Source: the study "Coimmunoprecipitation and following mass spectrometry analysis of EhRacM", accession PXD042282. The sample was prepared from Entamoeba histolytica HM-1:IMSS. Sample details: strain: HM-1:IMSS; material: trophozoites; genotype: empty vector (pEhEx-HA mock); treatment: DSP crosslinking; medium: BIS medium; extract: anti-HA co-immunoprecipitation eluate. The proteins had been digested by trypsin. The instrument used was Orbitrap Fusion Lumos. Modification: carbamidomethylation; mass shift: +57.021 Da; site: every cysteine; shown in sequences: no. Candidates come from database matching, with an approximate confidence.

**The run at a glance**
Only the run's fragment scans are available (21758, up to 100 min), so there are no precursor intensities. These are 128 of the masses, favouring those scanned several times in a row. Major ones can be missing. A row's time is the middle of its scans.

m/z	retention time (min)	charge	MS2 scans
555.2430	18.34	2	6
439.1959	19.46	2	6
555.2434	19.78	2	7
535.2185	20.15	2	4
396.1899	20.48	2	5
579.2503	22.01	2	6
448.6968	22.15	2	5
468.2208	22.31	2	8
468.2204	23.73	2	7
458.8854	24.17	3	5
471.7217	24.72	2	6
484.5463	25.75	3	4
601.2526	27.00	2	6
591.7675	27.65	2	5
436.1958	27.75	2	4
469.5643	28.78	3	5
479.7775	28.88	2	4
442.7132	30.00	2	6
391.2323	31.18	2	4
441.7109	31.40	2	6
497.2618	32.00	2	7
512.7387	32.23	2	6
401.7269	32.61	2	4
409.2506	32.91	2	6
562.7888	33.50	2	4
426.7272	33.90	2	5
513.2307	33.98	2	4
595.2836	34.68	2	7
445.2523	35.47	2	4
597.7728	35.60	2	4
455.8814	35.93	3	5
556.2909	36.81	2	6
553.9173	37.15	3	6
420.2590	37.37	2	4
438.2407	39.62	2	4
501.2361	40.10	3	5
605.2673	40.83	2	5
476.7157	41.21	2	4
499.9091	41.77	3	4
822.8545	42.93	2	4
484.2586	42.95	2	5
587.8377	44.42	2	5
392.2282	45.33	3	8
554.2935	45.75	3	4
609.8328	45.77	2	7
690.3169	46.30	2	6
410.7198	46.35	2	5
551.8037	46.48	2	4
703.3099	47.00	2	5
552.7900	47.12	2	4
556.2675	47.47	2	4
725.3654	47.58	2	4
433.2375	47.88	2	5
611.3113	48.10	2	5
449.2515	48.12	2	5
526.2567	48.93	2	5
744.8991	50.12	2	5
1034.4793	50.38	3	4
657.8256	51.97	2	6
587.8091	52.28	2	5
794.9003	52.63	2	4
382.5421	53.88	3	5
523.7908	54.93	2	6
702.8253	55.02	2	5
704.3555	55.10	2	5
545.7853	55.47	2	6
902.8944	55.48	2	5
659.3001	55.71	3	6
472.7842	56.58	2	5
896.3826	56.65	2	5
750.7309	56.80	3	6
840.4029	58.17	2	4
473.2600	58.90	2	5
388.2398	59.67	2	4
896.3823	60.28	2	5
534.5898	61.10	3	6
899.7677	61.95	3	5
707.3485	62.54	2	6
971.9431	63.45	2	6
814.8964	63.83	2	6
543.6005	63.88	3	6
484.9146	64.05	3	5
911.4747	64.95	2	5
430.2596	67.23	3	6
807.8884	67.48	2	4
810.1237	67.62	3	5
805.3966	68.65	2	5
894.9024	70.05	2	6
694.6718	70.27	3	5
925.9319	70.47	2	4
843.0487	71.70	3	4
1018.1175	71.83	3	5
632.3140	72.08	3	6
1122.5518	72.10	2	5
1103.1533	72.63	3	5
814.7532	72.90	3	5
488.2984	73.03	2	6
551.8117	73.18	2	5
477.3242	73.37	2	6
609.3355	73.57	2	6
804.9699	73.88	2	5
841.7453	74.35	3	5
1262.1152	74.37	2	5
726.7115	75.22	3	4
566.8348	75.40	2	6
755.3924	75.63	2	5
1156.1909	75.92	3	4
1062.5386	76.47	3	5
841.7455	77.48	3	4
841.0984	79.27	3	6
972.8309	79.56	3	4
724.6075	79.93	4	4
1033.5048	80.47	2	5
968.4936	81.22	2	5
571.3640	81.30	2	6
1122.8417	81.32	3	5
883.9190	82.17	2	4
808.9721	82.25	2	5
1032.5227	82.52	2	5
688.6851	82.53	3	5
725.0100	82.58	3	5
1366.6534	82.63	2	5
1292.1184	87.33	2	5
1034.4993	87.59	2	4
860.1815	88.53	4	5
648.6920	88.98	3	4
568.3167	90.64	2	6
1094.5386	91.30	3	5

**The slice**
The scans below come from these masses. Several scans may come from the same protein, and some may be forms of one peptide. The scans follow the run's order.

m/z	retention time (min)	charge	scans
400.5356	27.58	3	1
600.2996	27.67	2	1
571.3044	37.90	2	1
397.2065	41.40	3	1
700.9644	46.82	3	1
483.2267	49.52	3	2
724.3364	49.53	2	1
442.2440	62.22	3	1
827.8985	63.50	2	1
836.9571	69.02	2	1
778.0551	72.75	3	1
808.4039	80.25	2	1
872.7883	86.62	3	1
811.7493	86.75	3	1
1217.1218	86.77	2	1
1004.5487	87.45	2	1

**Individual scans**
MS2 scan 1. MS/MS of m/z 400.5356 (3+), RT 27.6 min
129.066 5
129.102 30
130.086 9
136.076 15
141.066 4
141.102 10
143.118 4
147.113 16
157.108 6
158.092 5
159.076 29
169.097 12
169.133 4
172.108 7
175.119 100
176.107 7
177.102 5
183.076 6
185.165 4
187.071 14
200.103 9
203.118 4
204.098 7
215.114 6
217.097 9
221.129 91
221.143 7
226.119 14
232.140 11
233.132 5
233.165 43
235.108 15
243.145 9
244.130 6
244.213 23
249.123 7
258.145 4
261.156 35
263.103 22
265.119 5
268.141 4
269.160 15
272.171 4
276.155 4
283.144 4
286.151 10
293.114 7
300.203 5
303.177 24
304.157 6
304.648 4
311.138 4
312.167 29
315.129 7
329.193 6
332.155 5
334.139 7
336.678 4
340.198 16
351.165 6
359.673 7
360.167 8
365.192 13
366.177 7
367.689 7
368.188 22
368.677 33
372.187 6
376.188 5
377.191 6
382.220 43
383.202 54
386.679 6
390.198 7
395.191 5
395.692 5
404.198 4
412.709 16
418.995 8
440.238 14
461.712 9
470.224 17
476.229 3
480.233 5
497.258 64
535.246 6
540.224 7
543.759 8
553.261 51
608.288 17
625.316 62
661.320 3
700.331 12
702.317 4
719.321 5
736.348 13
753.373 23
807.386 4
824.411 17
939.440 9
Interpreted peaks: {"y1+ +R": 175.119, "y2+ +Q": 303.177, "y3+ +H": 440.238, "y4+ +G": 497.258, "y5+ +Q": 625.316, "y6+ +Q": 753.373, "y6++": 377.191, "y7+ +A": 824.411, "y7++": 412.709, "y8+ +D": 939.440, "y8++": 470.224, "y9++ +F": 543.759, "b2+ +LF": 261.156, "b3+ +D": 376.188, "y1-H2O+": 157.108, "y1-NH3+": 158.092, "y2-NH3+": 286.151, "y4-NH3+": 480.233, "y5-NH3+": 608.288, "y5-NH3++": 304.648, "y6-NH3+": 736.348, "y6-NH3++": 368.677, "y7-NH3+": 807.386, "y7-NH3++": 404.198, "y8-NH3++": 461.712, "y9-NH3++": 535.246, "a2+": 233.165, "int DAQ": 315.129, "int FDA": 334.139}
Candidates:
1. LFDAQQGHQR, 99%
From: Thioredoxin, putative (EHI_021560, C4M067)

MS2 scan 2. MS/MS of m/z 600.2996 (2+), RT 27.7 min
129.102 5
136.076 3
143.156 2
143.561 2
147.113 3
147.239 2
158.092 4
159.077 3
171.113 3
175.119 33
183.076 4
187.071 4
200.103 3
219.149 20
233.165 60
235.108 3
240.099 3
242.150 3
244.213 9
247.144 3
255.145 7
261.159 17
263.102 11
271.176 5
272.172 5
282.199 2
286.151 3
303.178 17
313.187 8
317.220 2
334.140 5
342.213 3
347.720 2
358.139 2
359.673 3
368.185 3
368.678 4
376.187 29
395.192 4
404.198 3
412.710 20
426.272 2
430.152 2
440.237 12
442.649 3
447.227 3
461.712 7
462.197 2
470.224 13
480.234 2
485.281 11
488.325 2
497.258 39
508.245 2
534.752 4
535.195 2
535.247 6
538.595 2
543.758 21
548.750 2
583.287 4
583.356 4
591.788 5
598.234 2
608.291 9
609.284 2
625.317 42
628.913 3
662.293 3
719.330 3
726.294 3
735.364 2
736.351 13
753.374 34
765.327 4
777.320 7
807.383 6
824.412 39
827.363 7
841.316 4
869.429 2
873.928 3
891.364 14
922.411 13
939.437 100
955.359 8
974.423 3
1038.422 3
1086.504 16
The same neutral mass as scan 1, in a different charge state and at about the same time. Recurring here: that scan's y4+, y5+, y6+, y7+, y7++, y8+, y8++ and y9++.
Interpreted peaks: {"y1+ +R": 175.119, "y2+ +Q": 303.178, "y3+ +H": 440.237, "y4+ +G": 497.258, "y5+ +Q": 625.317, "y6+ +Q": 753.374, "y7+ +A": 824.412, "y7++": 412.710, "y8+ +D": 939.437, "y8++": 470.224, "y9+ +F": 1086.504, "y9++": 543.758, "b2+ +LF": 261.159, "b3+ +D": 376.187, "b4+ +A": 447.227, "y1-NH3+": 158.092, "y2-NH3+": 286.151, "y4-NH3+": 480.234, "y5-NH3+": 608.291, "y6-NH3+": 736.351, "y6-NH3++": 368.678, "y7-NH3+": 807.383, "y7-NH3++": 404.198, "y8-NH3+": 922.411, "y8-NH3++": 461.712, "y9-H2O++": 534.752, "y9-NH3++": 535.247, "a2+": 233.165, "precursor-NH3++": 591.788, "int DA-CO": 159.077, "int DA": 187.071, "int AQ": 200.103, "int FD-CO": 235.108, "int FD": 263.102, "int FDA": 334.140, "int FDAQ": 462.197}
Candidates:
1. LFDAQQGHQR, 99%
From: Thioredoxin, putative (EHI_021560, C4M067)
Likely co-fragmented peptide: VFNDQM[+15.9949]M[+15.9949]ER/2 at m/z 601.25, with b2+ 247.144, y4+ 598.234, y5+ 726.294, y6+ 841.316, y7+ 955.359

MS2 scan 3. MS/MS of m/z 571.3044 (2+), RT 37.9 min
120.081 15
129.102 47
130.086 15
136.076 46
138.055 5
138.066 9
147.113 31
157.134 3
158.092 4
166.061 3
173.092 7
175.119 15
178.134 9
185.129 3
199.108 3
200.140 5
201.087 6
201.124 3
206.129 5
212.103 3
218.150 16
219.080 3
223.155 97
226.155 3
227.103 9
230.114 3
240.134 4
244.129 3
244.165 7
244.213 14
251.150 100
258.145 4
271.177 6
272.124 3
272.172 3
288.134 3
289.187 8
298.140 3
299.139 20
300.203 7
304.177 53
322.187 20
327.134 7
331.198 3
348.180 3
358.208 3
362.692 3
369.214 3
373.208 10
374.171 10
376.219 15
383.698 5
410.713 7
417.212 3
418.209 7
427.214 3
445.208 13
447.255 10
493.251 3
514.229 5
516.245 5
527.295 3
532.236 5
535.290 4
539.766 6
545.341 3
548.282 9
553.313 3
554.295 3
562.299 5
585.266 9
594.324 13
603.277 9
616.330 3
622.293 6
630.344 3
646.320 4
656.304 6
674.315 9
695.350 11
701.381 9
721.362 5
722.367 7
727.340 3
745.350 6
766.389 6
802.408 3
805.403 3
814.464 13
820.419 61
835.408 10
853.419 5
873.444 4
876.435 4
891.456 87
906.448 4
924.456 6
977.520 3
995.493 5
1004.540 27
Interpreted peaks: {"y1+ +K": 147.113, "y2+ +A": 218.150, "y3+ +A": 289.187, "y4+ +S": 376.219, "y5+ +A": 447.255, "y6+ +F": 594.324, "y8+ +PE": 820.419, "y8++": 410.713, "y9+ +A": 891.456, "y10+ +L": 1004.540, "b2+ +HL": 251.150, "b3+ +A": 322.187, "b5+ +PE": 548.282, "b6+ +F": 695.350, "b6++": 348.180, "b7+ +A": 766.389, "b7++": 383.698, "b8+ +S": 853.419, "b8++": 427.214, "b9+ +A": 924.456, "b10+ +A": 995.493, "y1-H2O+": 129.102, "y1-NH3+": 130.086, "y2-H2O+": 200.140, "y2-NH3+": 201.124, "y3-H2O+": 271.177, "y4-H2O+": 358.208, "y8-H2O+": 802.408, "y9-H2O+": 873.444, "b3-H2O+": 304.177, "b8-H2O+": 835.408, "b8-H2O++": 418.209, "b9-H2O+": 906.448, "a2+": 223.155, "precursor-H2O++": 562.299, "int LA-CO": 157.134, "int LA": 185.129, "int PE-CO": 199.108, "int ASA-H2O": 212.103, "int PE": 227.103, "int ASA": 230.114, "int APE": 298.140, "int PEF": 374.171, "int APEF": 445.208, "int PEFAS": 532.236, "int PEFASA": 603.277, "immonium F": 120.081}
Candidates:
1. HLAPEFASAAK, 99%
From: Thioredoxin, putative (EHI_021560, C4M067)
Likely co-fragmented peptide: AEAM[+15.9949]VEFNGR/2 at m/z 570.26, with y1+ 175.119, b2+ 201.087, b3+ 272.124, y4+ 493.251, y5+ 622.293, y6+ 721.362

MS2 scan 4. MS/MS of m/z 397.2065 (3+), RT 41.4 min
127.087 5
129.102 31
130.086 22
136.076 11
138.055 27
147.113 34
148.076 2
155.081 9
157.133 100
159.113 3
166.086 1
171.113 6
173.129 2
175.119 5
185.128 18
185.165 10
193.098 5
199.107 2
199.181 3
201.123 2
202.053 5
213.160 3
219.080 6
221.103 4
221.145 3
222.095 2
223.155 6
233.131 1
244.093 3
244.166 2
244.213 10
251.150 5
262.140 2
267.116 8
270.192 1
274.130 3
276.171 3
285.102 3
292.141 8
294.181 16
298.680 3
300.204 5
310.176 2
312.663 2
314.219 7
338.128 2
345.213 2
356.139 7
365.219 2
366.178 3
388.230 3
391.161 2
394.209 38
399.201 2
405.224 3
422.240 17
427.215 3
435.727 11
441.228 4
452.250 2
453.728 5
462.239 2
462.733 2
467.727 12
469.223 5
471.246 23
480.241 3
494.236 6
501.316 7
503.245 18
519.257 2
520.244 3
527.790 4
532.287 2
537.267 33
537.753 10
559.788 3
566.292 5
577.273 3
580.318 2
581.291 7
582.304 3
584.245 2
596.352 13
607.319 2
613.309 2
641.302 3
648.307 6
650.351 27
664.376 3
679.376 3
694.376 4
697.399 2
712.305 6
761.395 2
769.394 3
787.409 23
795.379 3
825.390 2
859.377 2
Interpreted peaks: {"y1+ +K": 147.113, "y2+ +F": 294.181, "y3+ +A": 365.219, "y4+ +G": 422.240, "y5+ +N[+0.9840]": 537.267, "y6+ +L": 650.351, "y7+ +H": 787.409, "y7++": 394.209, "y8++ +M[+15.9949]": 467.727, "y9++ +A": 503.245, "y10++ +L": 559.788, "b2+ +AL": 185.128, "b8+": 825.390, "y1-H2O+": 129.102, "y1-NH3+": 130.086, "y2-H2O+": 276.171, "y5-NH3+": 520.244, "y8-CH4SO++": 435.727, "y9-CH4SO++": 471.246, "y10-CH4SO++": 527.790, "b8-CH4SO+": 761.395, "a2+": 157.133, "int AM[+15.9949]": 219.080, "int HL-CO": 223.155, "int N[+0.9840]GA": 244.093, "int HL": 251.150, "int M[+15.9949]H": 285.102, "int AM[+15.9949]H": 356.139, "int HLN[+0.9840]": 366.178, "int N[+0.9840]GAF": 391.161, "int LAM[+15.9949]H": 469.223}
Candidates:
1. ALAM[+15.9949]HLN[+0.9840]GAFK, 99%
From: Thioredoxin, putative (EHI_021560, C4M067)

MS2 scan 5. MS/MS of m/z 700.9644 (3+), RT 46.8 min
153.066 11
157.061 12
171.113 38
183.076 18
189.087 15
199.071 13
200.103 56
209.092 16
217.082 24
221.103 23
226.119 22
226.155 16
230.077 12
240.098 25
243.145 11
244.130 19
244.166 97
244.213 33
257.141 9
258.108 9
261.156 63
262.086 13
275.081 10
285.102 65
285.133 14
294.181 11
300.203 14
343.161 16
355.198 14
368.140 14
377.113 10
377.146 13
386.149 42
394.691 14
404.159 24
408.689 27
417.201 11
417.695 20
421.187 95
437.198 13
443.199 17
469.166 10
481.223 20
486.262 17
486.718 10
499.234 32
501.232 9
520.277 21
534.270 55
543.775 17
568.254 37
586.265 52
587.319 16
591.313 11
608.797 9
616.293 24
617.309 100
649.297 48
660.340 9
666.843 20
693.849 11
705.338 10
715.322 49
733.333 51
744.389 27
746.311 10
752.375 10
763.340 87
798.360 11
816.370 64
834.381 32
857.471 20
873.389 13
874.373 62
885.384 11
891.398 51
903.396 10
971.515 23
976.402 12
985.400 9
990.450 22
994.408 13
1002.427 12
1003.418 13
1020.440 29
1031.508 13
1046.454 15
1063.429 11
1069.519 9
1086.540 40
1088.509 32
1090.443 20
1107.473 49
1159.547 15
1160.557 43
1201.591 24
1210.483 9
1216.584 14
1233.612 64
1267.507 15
Interpreted peaks: {"y2+ +NK": 261.156, "y3+ +C": 421.187, "y4+ +L": 534.270, "y5+ +D": 649.297, "y6+ +N": 763.340, "y7+ +Q": 891.398, "y8+ +E": 1020.440, "y9+ +S": 1107.473, "y10+ +C": 1267.507, "b2+ +M[+15.9949]H": 285.102, "b3+ +T": 386.149, "b4+ +L": 499.234, "b5+ +S": 586.265, "b6+ +F": 733.333, "b7+ +T": 834.381, "b7++": 417.695, "b8+ +C": 994.408, "b10+ +SE": 1210.483, "y2-H2O+": 243.145, "y2-NH3+": 244.130, "y3-NH3+": 404.159, "y6-NH3+": 746.311, "y7-H2O+": 873.389, "y7-NH3+": 874.373, "y7-H2O++": 437.198, "y8-H2O+": 1002.427, "y8-NH3+": 1003.418, "y9-NH3+": 1090.443, "b2-CH4SO+": 221.103, "b3-H2O+": 368.140, "b4-H2O+": 481.223, "b5-H2O+": 568.254, "b6-H2O+": 715.322, "b7-H2O+": 816.370, "b7-H2O++": 408.689, "b8-H2O+": 976.402, "b9-H2O+": 1063.429, "a6+": 705.338, "int SE-CO": 189.087, "int SE-H2O": 199.071, "int SE": 217.082, "int ND": 230.077, "int EQ-H2O": 240.098, "int EQ": 258.108, "int TC": 262.086, "int CN": 275.081, "int NDL": 343.161, "int CSE": 377.113}
Candidates:
1. M[+15.9949]HTLSFTCSEQNDLCNK, 98%
From: Thioredoxin, putative (EHI_021560, C4M067)

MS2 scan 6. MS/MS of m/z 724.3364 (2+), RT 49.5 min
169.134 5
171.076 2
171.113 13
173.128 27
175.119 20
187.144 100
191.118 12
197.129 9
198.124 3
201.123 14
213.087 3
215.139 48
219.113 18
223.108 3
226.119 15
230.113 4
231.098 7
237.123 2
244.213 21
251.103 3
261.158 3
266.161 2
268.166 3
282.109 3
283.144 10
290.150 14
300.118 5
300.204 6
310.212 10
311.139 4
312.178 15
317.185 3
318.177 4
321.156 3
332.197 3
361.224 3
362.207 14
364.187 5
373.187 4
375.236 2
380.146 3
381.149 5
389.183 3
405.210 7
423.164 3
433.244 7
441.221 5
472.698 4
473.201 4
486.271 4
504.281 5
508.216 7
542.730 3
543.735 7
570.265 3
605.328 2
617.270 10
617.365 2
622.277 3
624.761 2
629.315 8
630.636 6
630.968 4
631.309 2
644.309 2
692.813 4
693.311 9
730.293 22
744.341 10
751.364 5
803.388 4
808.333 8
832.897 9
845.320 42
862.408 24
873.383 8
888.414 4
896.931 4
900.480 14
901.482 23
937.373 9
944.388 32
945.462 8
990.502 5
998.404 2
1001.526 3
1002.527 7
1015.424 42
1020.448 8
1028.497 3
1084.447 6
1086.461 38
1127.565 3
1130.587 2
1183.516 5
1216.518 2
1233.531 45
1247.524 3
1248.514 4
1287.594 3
Interpreted peaks: {"y1+ +R": 175.119, "y2+ +H": 312.178, "y3+ +E": 441.221, "y4+ +E": 570.265, "y5+ +C": 730.293, "y6+ +D": 845.320, "y6++": 423.164, "y7+ +V": 944.388, "y7++": 472.698, "y8+ +A": 1015.424, "y8++": 508.216, "y9+ +A": 1086.461, "y9++": 543.735, "y10+ +F": 1233.531, "y10++": 617.270, "b2+ +TI": 215.139, "b3+ +F": 362.207, "b4+ +A": 433.244, "b5+ +A": 504.281, "y8-NH3+": 998.404, "b2-H2O+": 197.129, "b5-H2O+": 486.271, "a2+": 187.144, "int AV": 171.113, "int FA-CO": 191.118, "int FA": 219.113, "int IF": 261.158, "int FAA": 290.150, "int IFA": 332.197, "y7++ iso1": 473.201}
Candidates:
1. TIFAAVDCEEHR, 99%
From: Thioredoxin, putative (EHI_021560, C4M067)

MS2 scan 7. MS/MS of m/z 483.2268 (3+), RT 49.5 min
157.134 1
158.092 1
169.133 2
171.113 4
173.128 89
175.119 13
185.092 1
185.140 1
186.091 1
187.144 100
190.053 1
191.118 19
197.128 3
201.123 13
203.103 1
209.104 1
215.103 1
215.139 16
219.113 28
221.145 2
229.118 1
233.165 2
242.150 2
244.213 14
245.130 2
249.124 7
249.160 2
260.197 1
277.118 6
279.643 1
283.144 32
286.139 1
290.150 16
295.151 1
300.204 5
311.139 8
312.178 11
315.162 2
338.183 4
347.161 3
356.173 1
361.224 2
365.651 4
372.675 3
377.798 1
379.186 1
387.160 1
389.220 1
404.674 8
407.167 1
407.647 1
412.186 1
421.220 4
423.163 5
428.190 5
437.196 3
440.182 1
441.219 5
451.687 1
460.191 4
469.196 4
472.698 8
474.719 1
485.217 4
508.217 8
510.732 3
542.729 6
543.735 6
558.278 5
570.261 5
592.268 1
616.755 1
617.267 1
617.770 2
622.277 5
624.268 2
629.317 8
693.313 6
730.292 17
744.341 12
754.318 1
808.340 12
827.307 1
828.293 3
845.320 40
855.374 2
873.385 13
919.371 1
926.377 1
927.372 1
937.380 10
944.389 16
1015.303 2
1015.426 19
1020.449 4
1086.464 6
Same neutral mass as scan 6, at another charge and at about the same time. The peaks in common include scan 6's y6++, y7+, y7++, y8+, y8++, y9+, y9++ and y10++.
Interpreted peaks: {"y1+ +R": 175.119, "y2+ +H": 312.178, "y3+ +E": 441.219, "y4+ +E": 570.261, "y5+ +C": 730.292, "y5++": 365.651, "y6+ +D": 845.320, "y6++": 423.163, "y7+ +V": 944.389, "y7++": 472.698, "y8+ +A": 1015.426, "y8++": 508.217, "y9+ +A": 1086.464, "y9++": 543.735, "y10++ +F": 617.267, "b2+ +TI": 215.139, "y1-NH3+": 158.092, "y2-NH3+": 295.151, "y4-NH3++": 277.118, "y6-H2O+": 827.307, "y6-NH3+": 828.293, "y7-H2O+": 926.377, "b2-H2O+": 197.128, "a2+": 187.144, "int AV": 171.113, "int FA-CO": 191.118, "int VD": 215.103, "int FA": 219.113, "int AAV": 242.150, "int AVD": 286.139, "int FAA": 290.150, "int FAAV": 389.220}
Candidates:
1. TIFAAVDCEEHR, 99%
From: Thioredoxin, putative (EHI_021560, C4M067)

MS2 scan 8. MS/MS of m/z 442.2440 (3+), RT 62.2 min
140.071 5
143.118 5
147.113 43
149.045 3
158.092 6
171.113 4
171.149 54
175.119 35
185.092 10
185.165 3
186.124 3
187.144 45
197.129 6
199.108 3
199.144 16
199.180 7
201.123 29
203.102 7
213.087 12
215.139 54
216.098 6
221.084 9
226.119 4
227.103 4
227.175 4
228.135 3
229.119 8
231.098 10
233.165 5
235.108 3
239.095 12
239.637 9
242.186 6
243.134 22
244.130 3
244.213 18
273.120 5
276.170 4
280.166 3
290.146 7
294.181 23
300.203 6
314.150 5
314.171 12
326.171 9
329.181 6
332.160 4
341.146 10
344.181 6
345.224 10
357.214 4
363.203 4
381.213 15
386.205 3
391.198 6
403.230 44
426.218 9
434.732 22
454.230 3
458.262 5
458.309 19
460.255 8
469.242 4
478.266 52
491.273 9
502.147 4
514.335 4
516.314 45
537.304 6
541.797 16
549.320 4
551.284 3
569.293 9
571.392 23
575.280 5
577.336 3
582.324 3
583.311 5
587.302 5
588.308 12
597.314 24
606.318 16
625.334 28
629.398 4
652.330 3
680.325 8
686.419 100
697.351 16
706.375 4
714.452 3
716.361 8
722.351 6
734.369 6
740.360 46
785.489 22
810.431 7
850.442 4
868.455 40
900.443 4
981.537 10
Interpreted peaks: {"y1+ +K": 147.113, "y2+ +F": 294.181, "y3+ +S": 381.213, "y4+ +P": 478.266, "y4++": 239.637, "y5+ +F": 625.334, "y6+ +D": 740.360, "y7+ +K": 868.455, "y7++": 434.732, "y8+ +L": 981.537, "y8++": 491.273, "y9++ +T": 541.797, "y10++ +E": 606.318, "b2+ +IE": 243.134, "b3+ +T": 344.181, "y2-H2O+": 276.170, "y3-H2O+": 363.203, "y4-H2O+": 460.255, "y6-H2O+": 722.351, "y7-H2O+": 850.442, "y7-NH3++": 426.218, "y10-H2O++": 597.314, "b3-H2O+": 326.171, "a2+": 215.139, "int FPS-H2O": 314.150, "int FPS": 332.160, "int KDF": 391.198, "int TLKD": 458.262}
Candidates:
1. IETLKDFPSFK, 99%
From: Thioredoxin, putative (EHI_021560, C4M067)
Likely co-fragmented peptide: DLKPENILLDR/3 at m/z 442.59, with y1+ 175.119, b2+ 229.119, y2+ 290.146, b3+ 357.214, y3+ 403.230, y4+ 516.314, b5+ 583.311, y5+ 629.398, b6+ 697.351, b7+ 810.431

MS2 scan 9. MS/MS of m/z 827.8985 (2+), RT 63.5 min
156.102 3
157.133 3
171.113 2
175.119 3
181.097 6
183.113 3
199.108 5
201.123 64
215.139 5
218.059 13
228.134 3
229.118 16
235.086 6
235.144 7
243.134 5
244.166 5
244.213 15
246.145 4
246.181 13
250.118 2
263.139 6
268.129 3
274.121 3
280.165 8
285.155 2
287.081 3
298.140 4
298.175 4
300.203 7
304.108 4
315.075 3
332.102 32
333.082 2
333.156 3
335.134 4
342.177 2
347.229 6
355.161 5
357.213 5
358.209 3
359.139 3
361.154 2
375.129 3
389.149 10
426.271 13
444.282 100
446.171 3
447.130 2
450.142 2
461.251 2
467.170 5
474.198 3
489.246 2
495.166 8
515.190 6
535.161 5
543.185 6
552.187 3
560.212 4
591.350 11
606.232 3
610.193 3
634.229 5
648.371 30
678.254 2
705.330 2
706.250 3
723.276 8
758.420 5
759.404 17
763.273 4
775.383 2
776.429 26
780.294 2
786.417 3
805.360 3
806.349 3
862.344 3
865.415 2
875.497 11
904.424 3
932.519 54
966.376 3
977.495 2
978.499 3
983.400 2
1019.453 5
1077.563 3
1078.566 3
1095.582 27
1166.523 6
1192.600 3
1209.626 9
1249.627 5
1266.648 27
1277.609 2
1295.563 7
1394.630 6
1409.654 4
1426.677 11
Interpreted peaks: {"y2+ +VK": 246.181, "y3+ +T": 347.229, "y4+ +P": 444.282, "y5+ +F": 591.350, "y6+ +G": 648.371, "y7+ +Q": 776.429, "y8+ +V": 875.497, "y9+ +G": 932.519, "y10+ +Y": 1095.582, "y11+ +N": 1209.626, "y12+ +G": 1266.648, "y13+ +C": 1426.677, "b2+ +DI": 229.118, "b3+ +C": 389.149, "b4+ +G": 446.171, "b5+ +N": 560.212, "b6+ +Y": 723.276, "b7+ +G": 780.294, "y4-H2O+": 426.271, "y7-H2O+": 758.420, "y7-NH3+": 759.404, "y10-H2O+": 1077.563, "y10-NH3+": 1078.566, "y11-NH3+": 1192.600, "y12-NH3+": 1249.627, "y13-NH3+": 1409.654, "y13-NH3++": 705.330, "b5-NH3+": 543.185, "b6-NH3+": 706.250, "b7-NH3+": 763.273, "b8-NH3+": 862.344, "a2+": 201.123, "a3+": 361.154, "int PT-CO": 171.113, "int PT-H2O": 181.097, "int PT": 199.108, "int CG": 218.059, "int VQ": 228.134, "int IC": 274.121, "int PTV-H2O": 280.165, "int GVQ": 285.155, "int PTV": 298.175, "int CGN": 332.102, "int QGF": 333.156, "int GNY": 335.134, "int GVQG": 342.177, "int CGNY": 495.166}
Candidates:
1. DICGNYGVQGFPTVK, 99%
From: Thioredoxin, putative (EHI_021560, C4M067)

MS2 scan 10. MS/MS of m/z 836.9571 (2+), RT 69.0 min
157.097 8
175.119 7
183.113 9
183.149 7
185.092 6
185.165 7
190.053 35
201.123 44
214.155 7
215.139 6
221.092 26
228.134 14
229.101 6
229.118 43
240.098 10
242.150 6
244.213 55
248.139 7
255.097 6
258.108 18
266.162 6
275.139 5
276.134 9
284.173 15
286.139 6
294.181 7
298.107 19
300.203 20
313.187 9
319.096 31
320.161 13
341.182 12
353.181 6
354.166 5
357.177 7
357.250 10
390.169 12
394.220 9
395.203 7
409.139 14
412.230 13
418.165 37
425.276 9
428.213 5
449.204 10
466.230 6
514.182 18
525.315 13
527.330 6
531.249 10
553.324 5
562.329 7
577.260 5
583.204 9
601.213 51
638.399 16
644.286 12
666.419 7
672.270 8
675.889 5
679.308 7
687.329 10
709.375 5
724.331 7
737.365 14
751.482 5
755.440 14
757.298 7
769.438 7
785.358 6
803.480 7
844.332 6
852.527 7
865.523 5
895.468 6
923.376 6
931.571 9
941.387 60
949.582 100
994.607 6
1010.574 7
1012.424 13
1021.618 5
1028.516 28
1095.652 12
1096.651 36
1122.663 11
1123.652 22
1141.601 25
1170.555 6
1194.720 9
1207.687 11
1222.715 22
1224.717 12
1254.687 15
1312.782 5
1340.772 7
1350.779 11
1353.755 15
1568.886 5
Interpreted peaks: {"y2+ +HK": 284.173, "y3+ +Q": 412.230, "y4+ +I": 525.315, "y5+ +L": 638.399, "y6+ +I": 751.482, "y7+ +T": 852.527, "y8+ +P": 949.582, "y9+ +F": 1096.651, "y10+ +Q": 1224.717, "y11+ +E": 1353.755, "b2+ +YG": 221.092, "b3+ +V": 320.161, "b4+ +E": 449.204, "b5+ +Q": 577.260, "b6+ +F": 724.331, "y2-H2O+": 266.162, "y3-H2O+": 394.220, "y3-NH3+": 395.203, "y8-H2O+": 931.571, "y10-NH3+": 1207.687, "int GVE": 286.139, "int VEQ": 357.177, "int PTIL": 425.276, "int PTILIQ": 666.419}
Candidates:
1. YGVEQFPTILIQHK, 99%
From: Thioredoxin, putative (EHI_021560, C4M067)

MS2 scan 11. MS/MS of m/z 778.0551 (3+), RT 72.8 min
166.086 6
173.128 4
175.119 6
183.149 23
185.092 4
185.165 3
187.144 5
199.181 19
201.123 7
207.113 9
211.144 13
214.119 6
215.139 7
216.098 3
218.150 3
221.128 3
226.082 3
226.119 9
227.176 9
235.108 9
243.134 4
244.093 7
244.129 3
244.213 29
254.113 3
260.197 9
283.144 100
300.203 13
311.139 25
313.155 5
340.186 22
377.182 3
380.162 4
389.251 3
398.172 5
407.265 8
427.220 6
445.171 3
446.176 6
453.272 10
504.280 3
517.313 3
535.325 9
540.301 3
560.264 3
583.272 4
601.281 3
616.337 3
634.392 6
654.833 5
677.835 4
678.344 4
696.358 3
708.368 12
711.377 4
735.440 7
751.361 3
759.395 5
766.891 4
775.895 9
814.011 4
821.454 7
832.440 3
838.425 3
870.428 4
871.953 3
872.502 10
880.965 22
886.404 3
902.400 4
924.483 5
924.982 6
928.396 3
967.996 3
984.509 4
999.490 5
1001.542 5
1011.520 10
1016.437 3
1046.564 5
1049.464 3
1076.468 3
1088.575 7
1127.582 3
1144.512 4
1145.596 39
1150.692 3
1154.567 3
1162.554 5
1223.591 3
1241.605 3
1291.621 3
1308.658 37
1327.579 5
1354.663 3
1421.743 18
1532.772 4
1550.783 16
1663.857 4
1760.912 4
Interpreted peaks: {"y2+ +LK": 260.197, "y3+ +F": 407.265, "y4+ +Q": 535.325, "y5+ +V": 634.392, "y6+ +T": 735.440, "y7+ +H": 872.502, "y8+ +E": 1001.542, "y9+ +S": 1088.575, "y10+ +G": 1145.596, "y11+ +Y": 1308.658, "y11++": 654.833, "y12+ +L": 1421.743, "y12++": 711.377, "y13+ +E": 1550.783, "y13++": 775.895, "y14+ +I": 1663.857, "y14++": 832.440, "y15+ +P": 1760.912, "y15++": 880.965, "y16++ +S": 924.483, "y17++ +S": 967.996, "y18++ +S": 1011.520, "b2+ +YF": 311.139, "b3+ +S": 398.172, "y4-H2O+": 517.313, "y8-NH3+": 984.509, "y10-H2O+": 1127.582, "y11-NH3+": 1291.621, "y13-H2O+": 1532.772, "y13-H2O++": 766.891, "y15-H2O++": 871.953, "b3-H2O+": 380.162, "a2+": 283.144, "int TV-CO": 173.128, "int PI-CO": 183.149, "int SP": 185.092, "int TV": 201.123, "int FS-CO": 207.113, "int PI": 211.144, "int IE-CO": 215.139, "int FS": 235.108, "int IE": 243.134, "int PIE": 340.186, "int SPIE": 427.220, "int PIEL": 453.272, "int PIELY": 616.337, "y16++ iso1": 924.982}
Candidates:
1. YFSSSPIELYGSEHTVQFLK, 99%
From: Uncharacterized protein (EHI_182730, C4LV54)

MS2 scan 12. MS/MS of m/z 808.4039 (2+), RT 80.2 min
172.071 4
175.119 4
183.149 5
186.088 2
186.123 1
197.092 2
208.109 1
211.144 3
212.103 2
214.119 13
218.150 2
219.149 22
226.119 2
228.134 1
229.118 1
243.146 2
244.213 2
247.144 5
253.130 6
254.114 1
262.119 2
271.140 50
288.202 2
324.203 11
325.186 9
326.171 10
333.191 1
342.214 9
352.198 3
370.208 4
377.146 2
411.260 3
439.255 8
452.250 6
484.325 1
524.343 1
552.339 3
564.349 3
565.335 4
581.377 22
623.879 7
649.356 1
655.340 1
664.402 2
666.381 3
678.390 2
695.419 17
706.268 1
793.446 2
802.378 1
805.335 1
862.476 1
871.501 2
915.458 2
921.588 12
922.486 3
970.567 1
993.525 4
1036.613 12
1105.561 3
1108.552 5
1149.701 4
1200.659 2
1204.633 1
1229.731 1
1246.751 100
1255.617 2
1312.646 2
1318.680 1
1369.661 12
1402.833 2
Interpreted peaks: {"y2+ +AK": 218.150, "y4+ +SF": 452.250, "y5+ +I": 565.335, "y6+ +V": 664.402, "y7+ +E": 793.446, "y8+ +E": 922.486, "y9+ +A": 993.525, "y10+ +D": 1108.552, "y11+ +F": 1255.617, "y12+ +G": 1312.646, "y13+ +G": 1369.661, "b2+ +FV": 247.144, "a2+": 219.149}
Candidates:
1. FVGGFDAEEVISFAK, 99%
From: Thioredoxin, putative (EHI_021560, C4M067)
Likely co-fragmented peptide: VNGVPLDLINPPVLR/2 at m/z 808.48, with y1+ 175.119, b2+ 214.119, b3+ 271.140, y2+ 288.202, b4+ 370.208, y4+ 484.325, y5+ 581.377, y6+ 695.419, y8+ 921.588, y9+ 1036.613, y10+ 1149.701, y11+ 1246.751, y13+ 1402.833

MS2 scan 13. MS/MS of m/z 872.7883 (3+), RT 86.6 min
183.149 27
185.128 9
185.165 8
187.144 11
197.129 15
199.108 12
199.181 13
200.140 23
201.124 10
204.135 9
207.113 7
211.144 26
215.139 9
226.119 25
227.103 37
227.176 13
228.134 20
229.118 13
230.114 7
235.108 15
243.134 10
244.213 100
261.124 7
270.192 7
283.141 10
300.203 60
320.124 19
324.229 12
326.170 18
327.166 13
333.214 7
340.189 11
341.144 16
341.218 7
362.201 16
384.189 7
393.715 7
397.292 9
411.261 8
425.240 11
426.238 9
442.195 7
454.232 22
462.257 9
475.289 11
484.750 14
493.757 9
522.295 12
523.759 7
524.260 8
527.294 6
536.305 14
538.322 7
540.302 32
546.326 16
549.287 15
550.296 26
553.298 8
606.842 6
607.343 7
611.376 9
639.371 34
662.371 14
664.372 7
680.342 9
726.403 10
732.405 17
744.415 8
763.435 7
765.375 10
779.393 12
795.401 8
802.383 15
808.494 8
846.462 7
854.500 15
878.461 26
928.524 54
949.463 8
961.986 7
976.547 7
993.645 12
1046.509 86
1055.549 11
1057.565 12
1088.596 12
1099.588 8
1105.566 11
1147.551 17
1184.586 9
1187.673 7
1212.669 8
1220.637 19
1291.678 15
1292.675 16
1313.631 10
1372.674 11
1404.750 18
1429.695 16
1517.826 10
Interpreted peaks: {"y3+ +PYY": 442.195, "y6+ +GFR": 802.383, "y7+ +F": 949.463, "y8+ +P": 1046.509, "y8++": 523.759, "y9+ +T": 1147.551, "y11+ +PQ": 1372.674, "y12+ +G": 1429.695, "b2+ +VP": 197.129, "b3+ +E": 326.170, "b4+ +V": 425.240, "b5+ +P": 522.295, "b7+ +QD": 765.375, "b8+ +I": 878.461, "b10+ +PL": 1088.596, "b11+ +V": 1187.673, "y8++ iso1": 524.260}
Candidates:
1. VPEVPQDIPLVGPQTPFGFRPYY, 99%
From: Uncharacterized protein (EHI_182730, C4LV54)

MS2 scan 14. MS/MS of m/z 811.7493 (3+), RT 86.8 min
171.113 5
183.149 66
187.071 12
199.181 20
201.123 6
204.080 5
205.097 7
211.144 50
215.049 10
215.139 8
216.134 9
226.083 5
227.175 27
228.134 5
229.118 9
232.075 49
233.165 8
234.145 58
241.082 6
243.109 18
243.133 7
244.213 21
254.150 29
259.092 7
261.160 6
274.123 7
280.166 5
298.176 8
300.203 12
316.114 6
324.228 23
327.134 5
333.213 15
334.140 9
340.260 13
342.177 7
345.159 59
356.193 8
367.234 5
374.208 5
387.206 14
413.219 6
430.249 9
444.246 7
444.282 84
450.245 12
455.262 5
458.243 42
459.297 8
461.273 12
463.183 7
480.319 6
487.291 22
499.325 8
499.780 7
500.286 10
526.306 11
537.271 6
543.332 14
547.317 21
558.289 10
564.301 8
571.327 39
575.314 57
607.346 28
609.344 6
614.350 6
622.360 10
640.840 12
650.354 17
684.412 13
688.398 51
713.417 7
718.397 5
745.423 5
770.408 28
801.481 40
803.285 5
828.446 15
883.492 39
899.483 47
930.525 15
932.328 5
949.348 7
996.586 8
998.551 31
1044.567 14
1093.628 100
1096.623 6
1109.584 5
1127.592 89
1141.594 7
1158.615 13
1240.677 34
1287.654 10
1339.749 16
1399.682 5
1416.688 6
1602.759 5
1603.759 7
Interpreted peaks: {"y2+ +SK": 234.145, "y3+ +V": 333.213, "y4+ +Q": 461.273, "y5+ +N": 575.314, "y6+ +I": 688.398, "y7+ +L": 801.481, "y8+ +E": 930.525, "y9+ +N": 1044.567, "y10+ +N": 1158.615, "y11+ +E": 1287.654, "y12+ +E": 1416.688, "y14+ +GE": 1602.759, "b2+ +AC": 232.075, "b3+ +L": 345.159, "b4+ +L": 458.243, "b5+ +L": 571.327, "b6+ +I": 684.412, "y2-H2O+": 216.134, "y4-NH3+": 444.246, "y5-NH3+": 558.289, "y10-NH3+": 1141.594, "y12-NH3+": 1399.682, "a2+": 204.080, "a4+": 430.249, "a5+": 543.332, "int GEE": 316.114, "int FGE": 334.140, "int LLL": 340.260, "int NQV": 342.177, "int INQ": 356.193, "int CLL": 387.206, "int INQV": 455.262, "int FGEE": 463.183, "int CLLL": 500.286, "y14+ iso1": 1603.759}
Candidates:
1. ACLLLIFGEEENNELINQVSK, 99%
From: Thioredoxin, putative (EHI_021560, C4M067)
Likely co-fragmented peptide: KLSGLDVDAVELVPIIYYPISK/3 at m/z 811.46, with y4+ 444.282, b5+ 499.325, y5+ 607.346, b6+ 614.350, b7+ 713.417, y6+ 770.408, b8+ 828.446, y7+ 883.492, b9+ 899.483, b10+ 998.551, y9+ 1093.628, b11+ 1127.592, b12+ 1240.677, b13+ 1339.749

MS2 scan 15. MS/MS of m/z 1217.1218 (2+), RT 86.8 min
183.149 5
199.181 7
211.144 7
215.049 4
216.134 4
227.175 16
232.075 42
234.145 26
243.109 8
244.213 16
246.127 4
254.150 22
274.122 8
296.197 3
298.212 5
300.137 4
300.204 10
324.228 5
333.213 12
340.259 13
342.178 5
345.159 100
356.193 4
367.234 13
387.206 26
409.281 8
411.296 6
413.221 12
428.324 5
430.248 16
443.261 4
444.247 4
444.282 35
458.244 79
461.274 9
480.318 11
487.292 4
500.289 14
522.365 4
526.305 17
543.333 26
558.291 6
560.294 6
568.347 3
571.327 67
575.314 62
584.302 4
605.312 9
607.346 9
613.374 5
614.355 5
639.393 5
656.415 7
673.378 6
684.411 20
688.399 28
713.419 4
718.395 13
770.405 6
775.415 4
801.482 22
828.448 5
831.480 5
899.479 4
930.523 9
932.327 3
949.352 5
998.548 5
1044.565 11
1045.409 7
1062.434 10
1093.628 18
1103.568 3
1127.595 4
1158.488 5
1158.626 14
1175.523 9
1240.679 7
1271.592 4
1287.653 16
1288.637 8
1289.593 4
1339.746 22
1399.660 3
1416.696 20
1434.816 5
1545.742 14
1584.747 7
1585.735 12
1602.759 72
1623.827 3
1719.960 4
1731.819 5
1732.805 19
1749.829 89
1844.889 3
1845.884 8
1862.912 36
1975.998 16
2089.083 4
Same neutral mass as scan 14, in a different charge state and at about the same time. The peaks in common include that scan's y5+, y6+, y7+, y8+, y9+, y11+, y12+ and y14+.
Interpreted peaks: {"y2+ +SK": 234.145, "y3+ +V": 333.213, "y4+ +Q": 461.274, "y5+ +N": 575.314, "y6+ +I": 688.399, "y7+ +L": 801.482, "y8+ +E": 930.523, "y9+ +N": 1044.565, "y11+ +EN": 1287.653, "y12+ +E": 1416.696, "y13+ +E": 1545.742, "y14+ +G": 1602.759, "y15+ +F": 1749.829, "y16+ +I": 1862.912, "y17+ +L": 1975.998, "y18+ +L": 2089.083, "b2+ +AC": 232.075, "b3+ +L": 345.159, "b4+ +L": 458.244, "b5+ +L": 571.327, "b6+ +I": 684.411, "b7+ +F": 831.480, "y2-H2O+": 216.134, "y4-H2O+": 443.261, "y4-NH3+": 444.247, "y5-NH3+": 558.291, "y12-NH3+": 1399.660, "y14-H2O+": 1584.747, "y14-NH3+": 1585.735, "y15-H2O+": 1731.819, "y15-NH3+": 1732.805, "y16-H2O+": 1844.889, "y16-NH3+": 1845.884, "a4+": 430.248, "a5+": 543.333, "a6+": 656.415, "int LL-CO": 199.181, "int LL": 227.175, "int NQ": 243.109, "int CL-CO": 246.127, "int CL": 274.122, "int LLL": 340.259, "int NQV": 342.178, "int INQ": 356.193, "int CLL": 387.206, "int CLLL": 500.289}
Candidates:
1. ACLLLIFGEEENNELINQVSK, 99%
From: Thioredoxin, putative (EHI_021560, C4M067)

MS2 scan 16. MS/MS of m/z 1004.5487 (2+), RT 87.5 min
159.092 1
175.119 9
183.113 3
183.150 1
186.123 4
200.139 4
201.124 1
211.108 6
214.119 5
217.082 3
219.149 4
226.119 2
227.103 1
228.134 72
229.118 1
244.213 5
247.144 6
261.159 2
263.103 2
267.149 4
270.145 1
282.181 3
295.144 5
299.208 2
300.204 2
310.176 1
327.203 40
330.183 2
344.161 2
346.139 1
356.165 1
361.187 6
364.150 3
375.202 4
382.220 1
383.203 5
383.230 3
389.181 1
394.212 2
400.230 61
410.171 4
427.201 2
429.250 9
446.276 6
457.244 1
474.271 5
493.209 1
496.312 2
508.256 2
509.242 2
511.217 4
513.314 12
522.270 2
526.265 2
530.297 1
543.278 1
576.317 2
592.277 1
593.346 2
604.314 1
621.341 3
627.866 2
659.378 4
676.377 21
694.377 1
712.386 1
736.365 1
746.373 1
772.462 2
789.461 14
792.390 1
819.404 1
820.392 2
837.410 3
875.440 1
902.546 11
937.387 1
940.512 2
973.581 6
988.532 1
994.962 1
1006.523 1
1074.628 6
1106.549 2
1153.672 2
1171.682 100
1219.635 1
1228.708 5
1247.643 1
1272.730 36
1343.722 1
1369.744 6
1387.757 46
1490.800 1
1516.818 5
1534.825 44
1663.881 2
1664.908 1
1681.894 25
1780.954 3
Interpreted peaks: {"y1+ +R": 175.119, "y3+ +PQ": 400.230, "y4+ +I": 513.314, "y5+ +Y": 676.377, "y6+ +I": 789.461, "y7+ +L": 902.546, "y8+ +A": 973.581, "y9+ +T": 1074.628, "y10+ +P": 1171.682, "y11+ +T": 1272.730, "y12+ +D": 1387.757, "y12++": 694.377, "y13+ +F": 1534.825, "y14+ +F": 1681.894, "y15+ +V": 1780.954, "b2+ +LN": 228.134, "b3+ +V": 327.203, "b4+ +F": 474.271, "b5+ +F": 621.341, "b6+ +D": 736.365, "b7+ +T": 837.410, "b10+ +PTA": 1106.549, "b11+ +L": 1219.635, "y3-H2O+": 382.220, "y3-NH3+": 383.203, "y10-H2O+": 1153.672, "y11-H2O++": 627.866, "y12-H2O+": 1369.744, "y13-H2O+": 1516.818, "y14-H2O+": 1663.881, "b2-NH3+": 211.108, "b3-NH3+": 310.176, "b4-NH3+": 457.244, "b5-NH3+": 604.314, "b7-H2O+": 819.404, "b7-NH3+": 820.392, "a2+": 200.139, "a3+": 299.208, "a4+": 446.276, "a5+": 593.346, "int NV-CO": 186.123, "int NV": 214.119, "int DT": 217.082, "int VF-CO": 219.149, "int PQ": 226.119, "int VF": 247.144, "int FD": 263.103, "int FF-CO": 267.149, "int PTA": 270.145, "int FF": 295.144, "int FDT-H2O": 346.139, "int NVF": 361.187, "int FDT": 364.150, "int PTAL": 383.230, "int VFF": 394.212, "int FFD": 410.171, "int PTALI": 496.312, "int NVFF": 508.256, "int VFFD": 509.242, "int FFDT": 511.217, "int PTALIY": 659.378}
Candidates:
1. LNVFFDTPTALIYIPQR, 99%
From: Thioredoxin, putative (EHI_021560, C4M067)

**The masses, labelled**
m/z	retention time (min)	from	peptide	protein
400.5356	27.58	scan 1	LFDAQQGHQR	Thioredoxin, putative (C4M067)
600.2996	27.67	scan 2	LFDAQQGHQR	Thioredoxin, putative (C4M067)
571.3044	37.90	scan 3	HLAPEFASAAK	Thioredoxin, putative (C4M067)
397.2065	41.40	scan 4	ALAM[+15.9949]HLN[+0.9840]GAFK	Thioredoxin, putative (C4M067)
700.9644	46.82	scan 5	M[+15.9949]HTLSFTCSEQNDLCNK	Thioredoxin, putative (C4M067)
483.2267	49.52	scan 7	TIFAAVDCEEHR	Thioredoxin, putative (C4M067)
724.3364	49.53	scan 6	TIFAAVDCEEHR	Thioredoxin, putative (C4M067)
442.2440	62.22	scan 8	IETLKDFPSFK	Thioredoxin, putative (C4M067)
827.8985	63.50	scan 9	DICGNYGVQGFPTVK	Thioredoxin, putative (C4M067)
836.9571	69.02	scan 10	YGVEQFPTILIQHK	Thioredoxin, putative (C4M067)
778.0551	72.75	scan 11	YFSSSPIELYGSEHTVQFLK	Uncharacterized protein (C4LV54)
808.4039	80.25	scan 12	FVGGFDAEEVISFAK	Thioredoxin, putative (C4M067)
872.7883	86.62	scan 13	VPEVPQDIPLVGPQTPFGFRPYY	Uncharacterized protein (C4LV54)
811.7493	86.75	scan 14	ACLLLIFGEEENNELINQVSK	Thioredoxin, putative (C4M067)
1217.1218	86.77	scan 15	ACLLLIFGEEENNELINQVSK	Thioredoxin, putative (C4M067)
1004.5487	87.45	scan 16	LNVFFDTPTALIYIPQR	Thioredoxin, putative (C4M067)

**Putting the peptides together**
- Scans 1, 2, 3, 4, 5, 6, 7, 8, 9, 10, 12, 14, 15 and 16: 11 peptides of Thioredoxin, putative (EHI_021560, C4M067). These scans cover residues 55-65, 71-107, 163-173, 187-200, 263-283, 289-322, 328-342 and 352-362 of its 379 residues.
- Scans 11 and 13: 2 peptides of Uncharacterized protein (EHI_182730, C4LV54). These scans cover residues 68-87 and 141-163 of its 163 residues.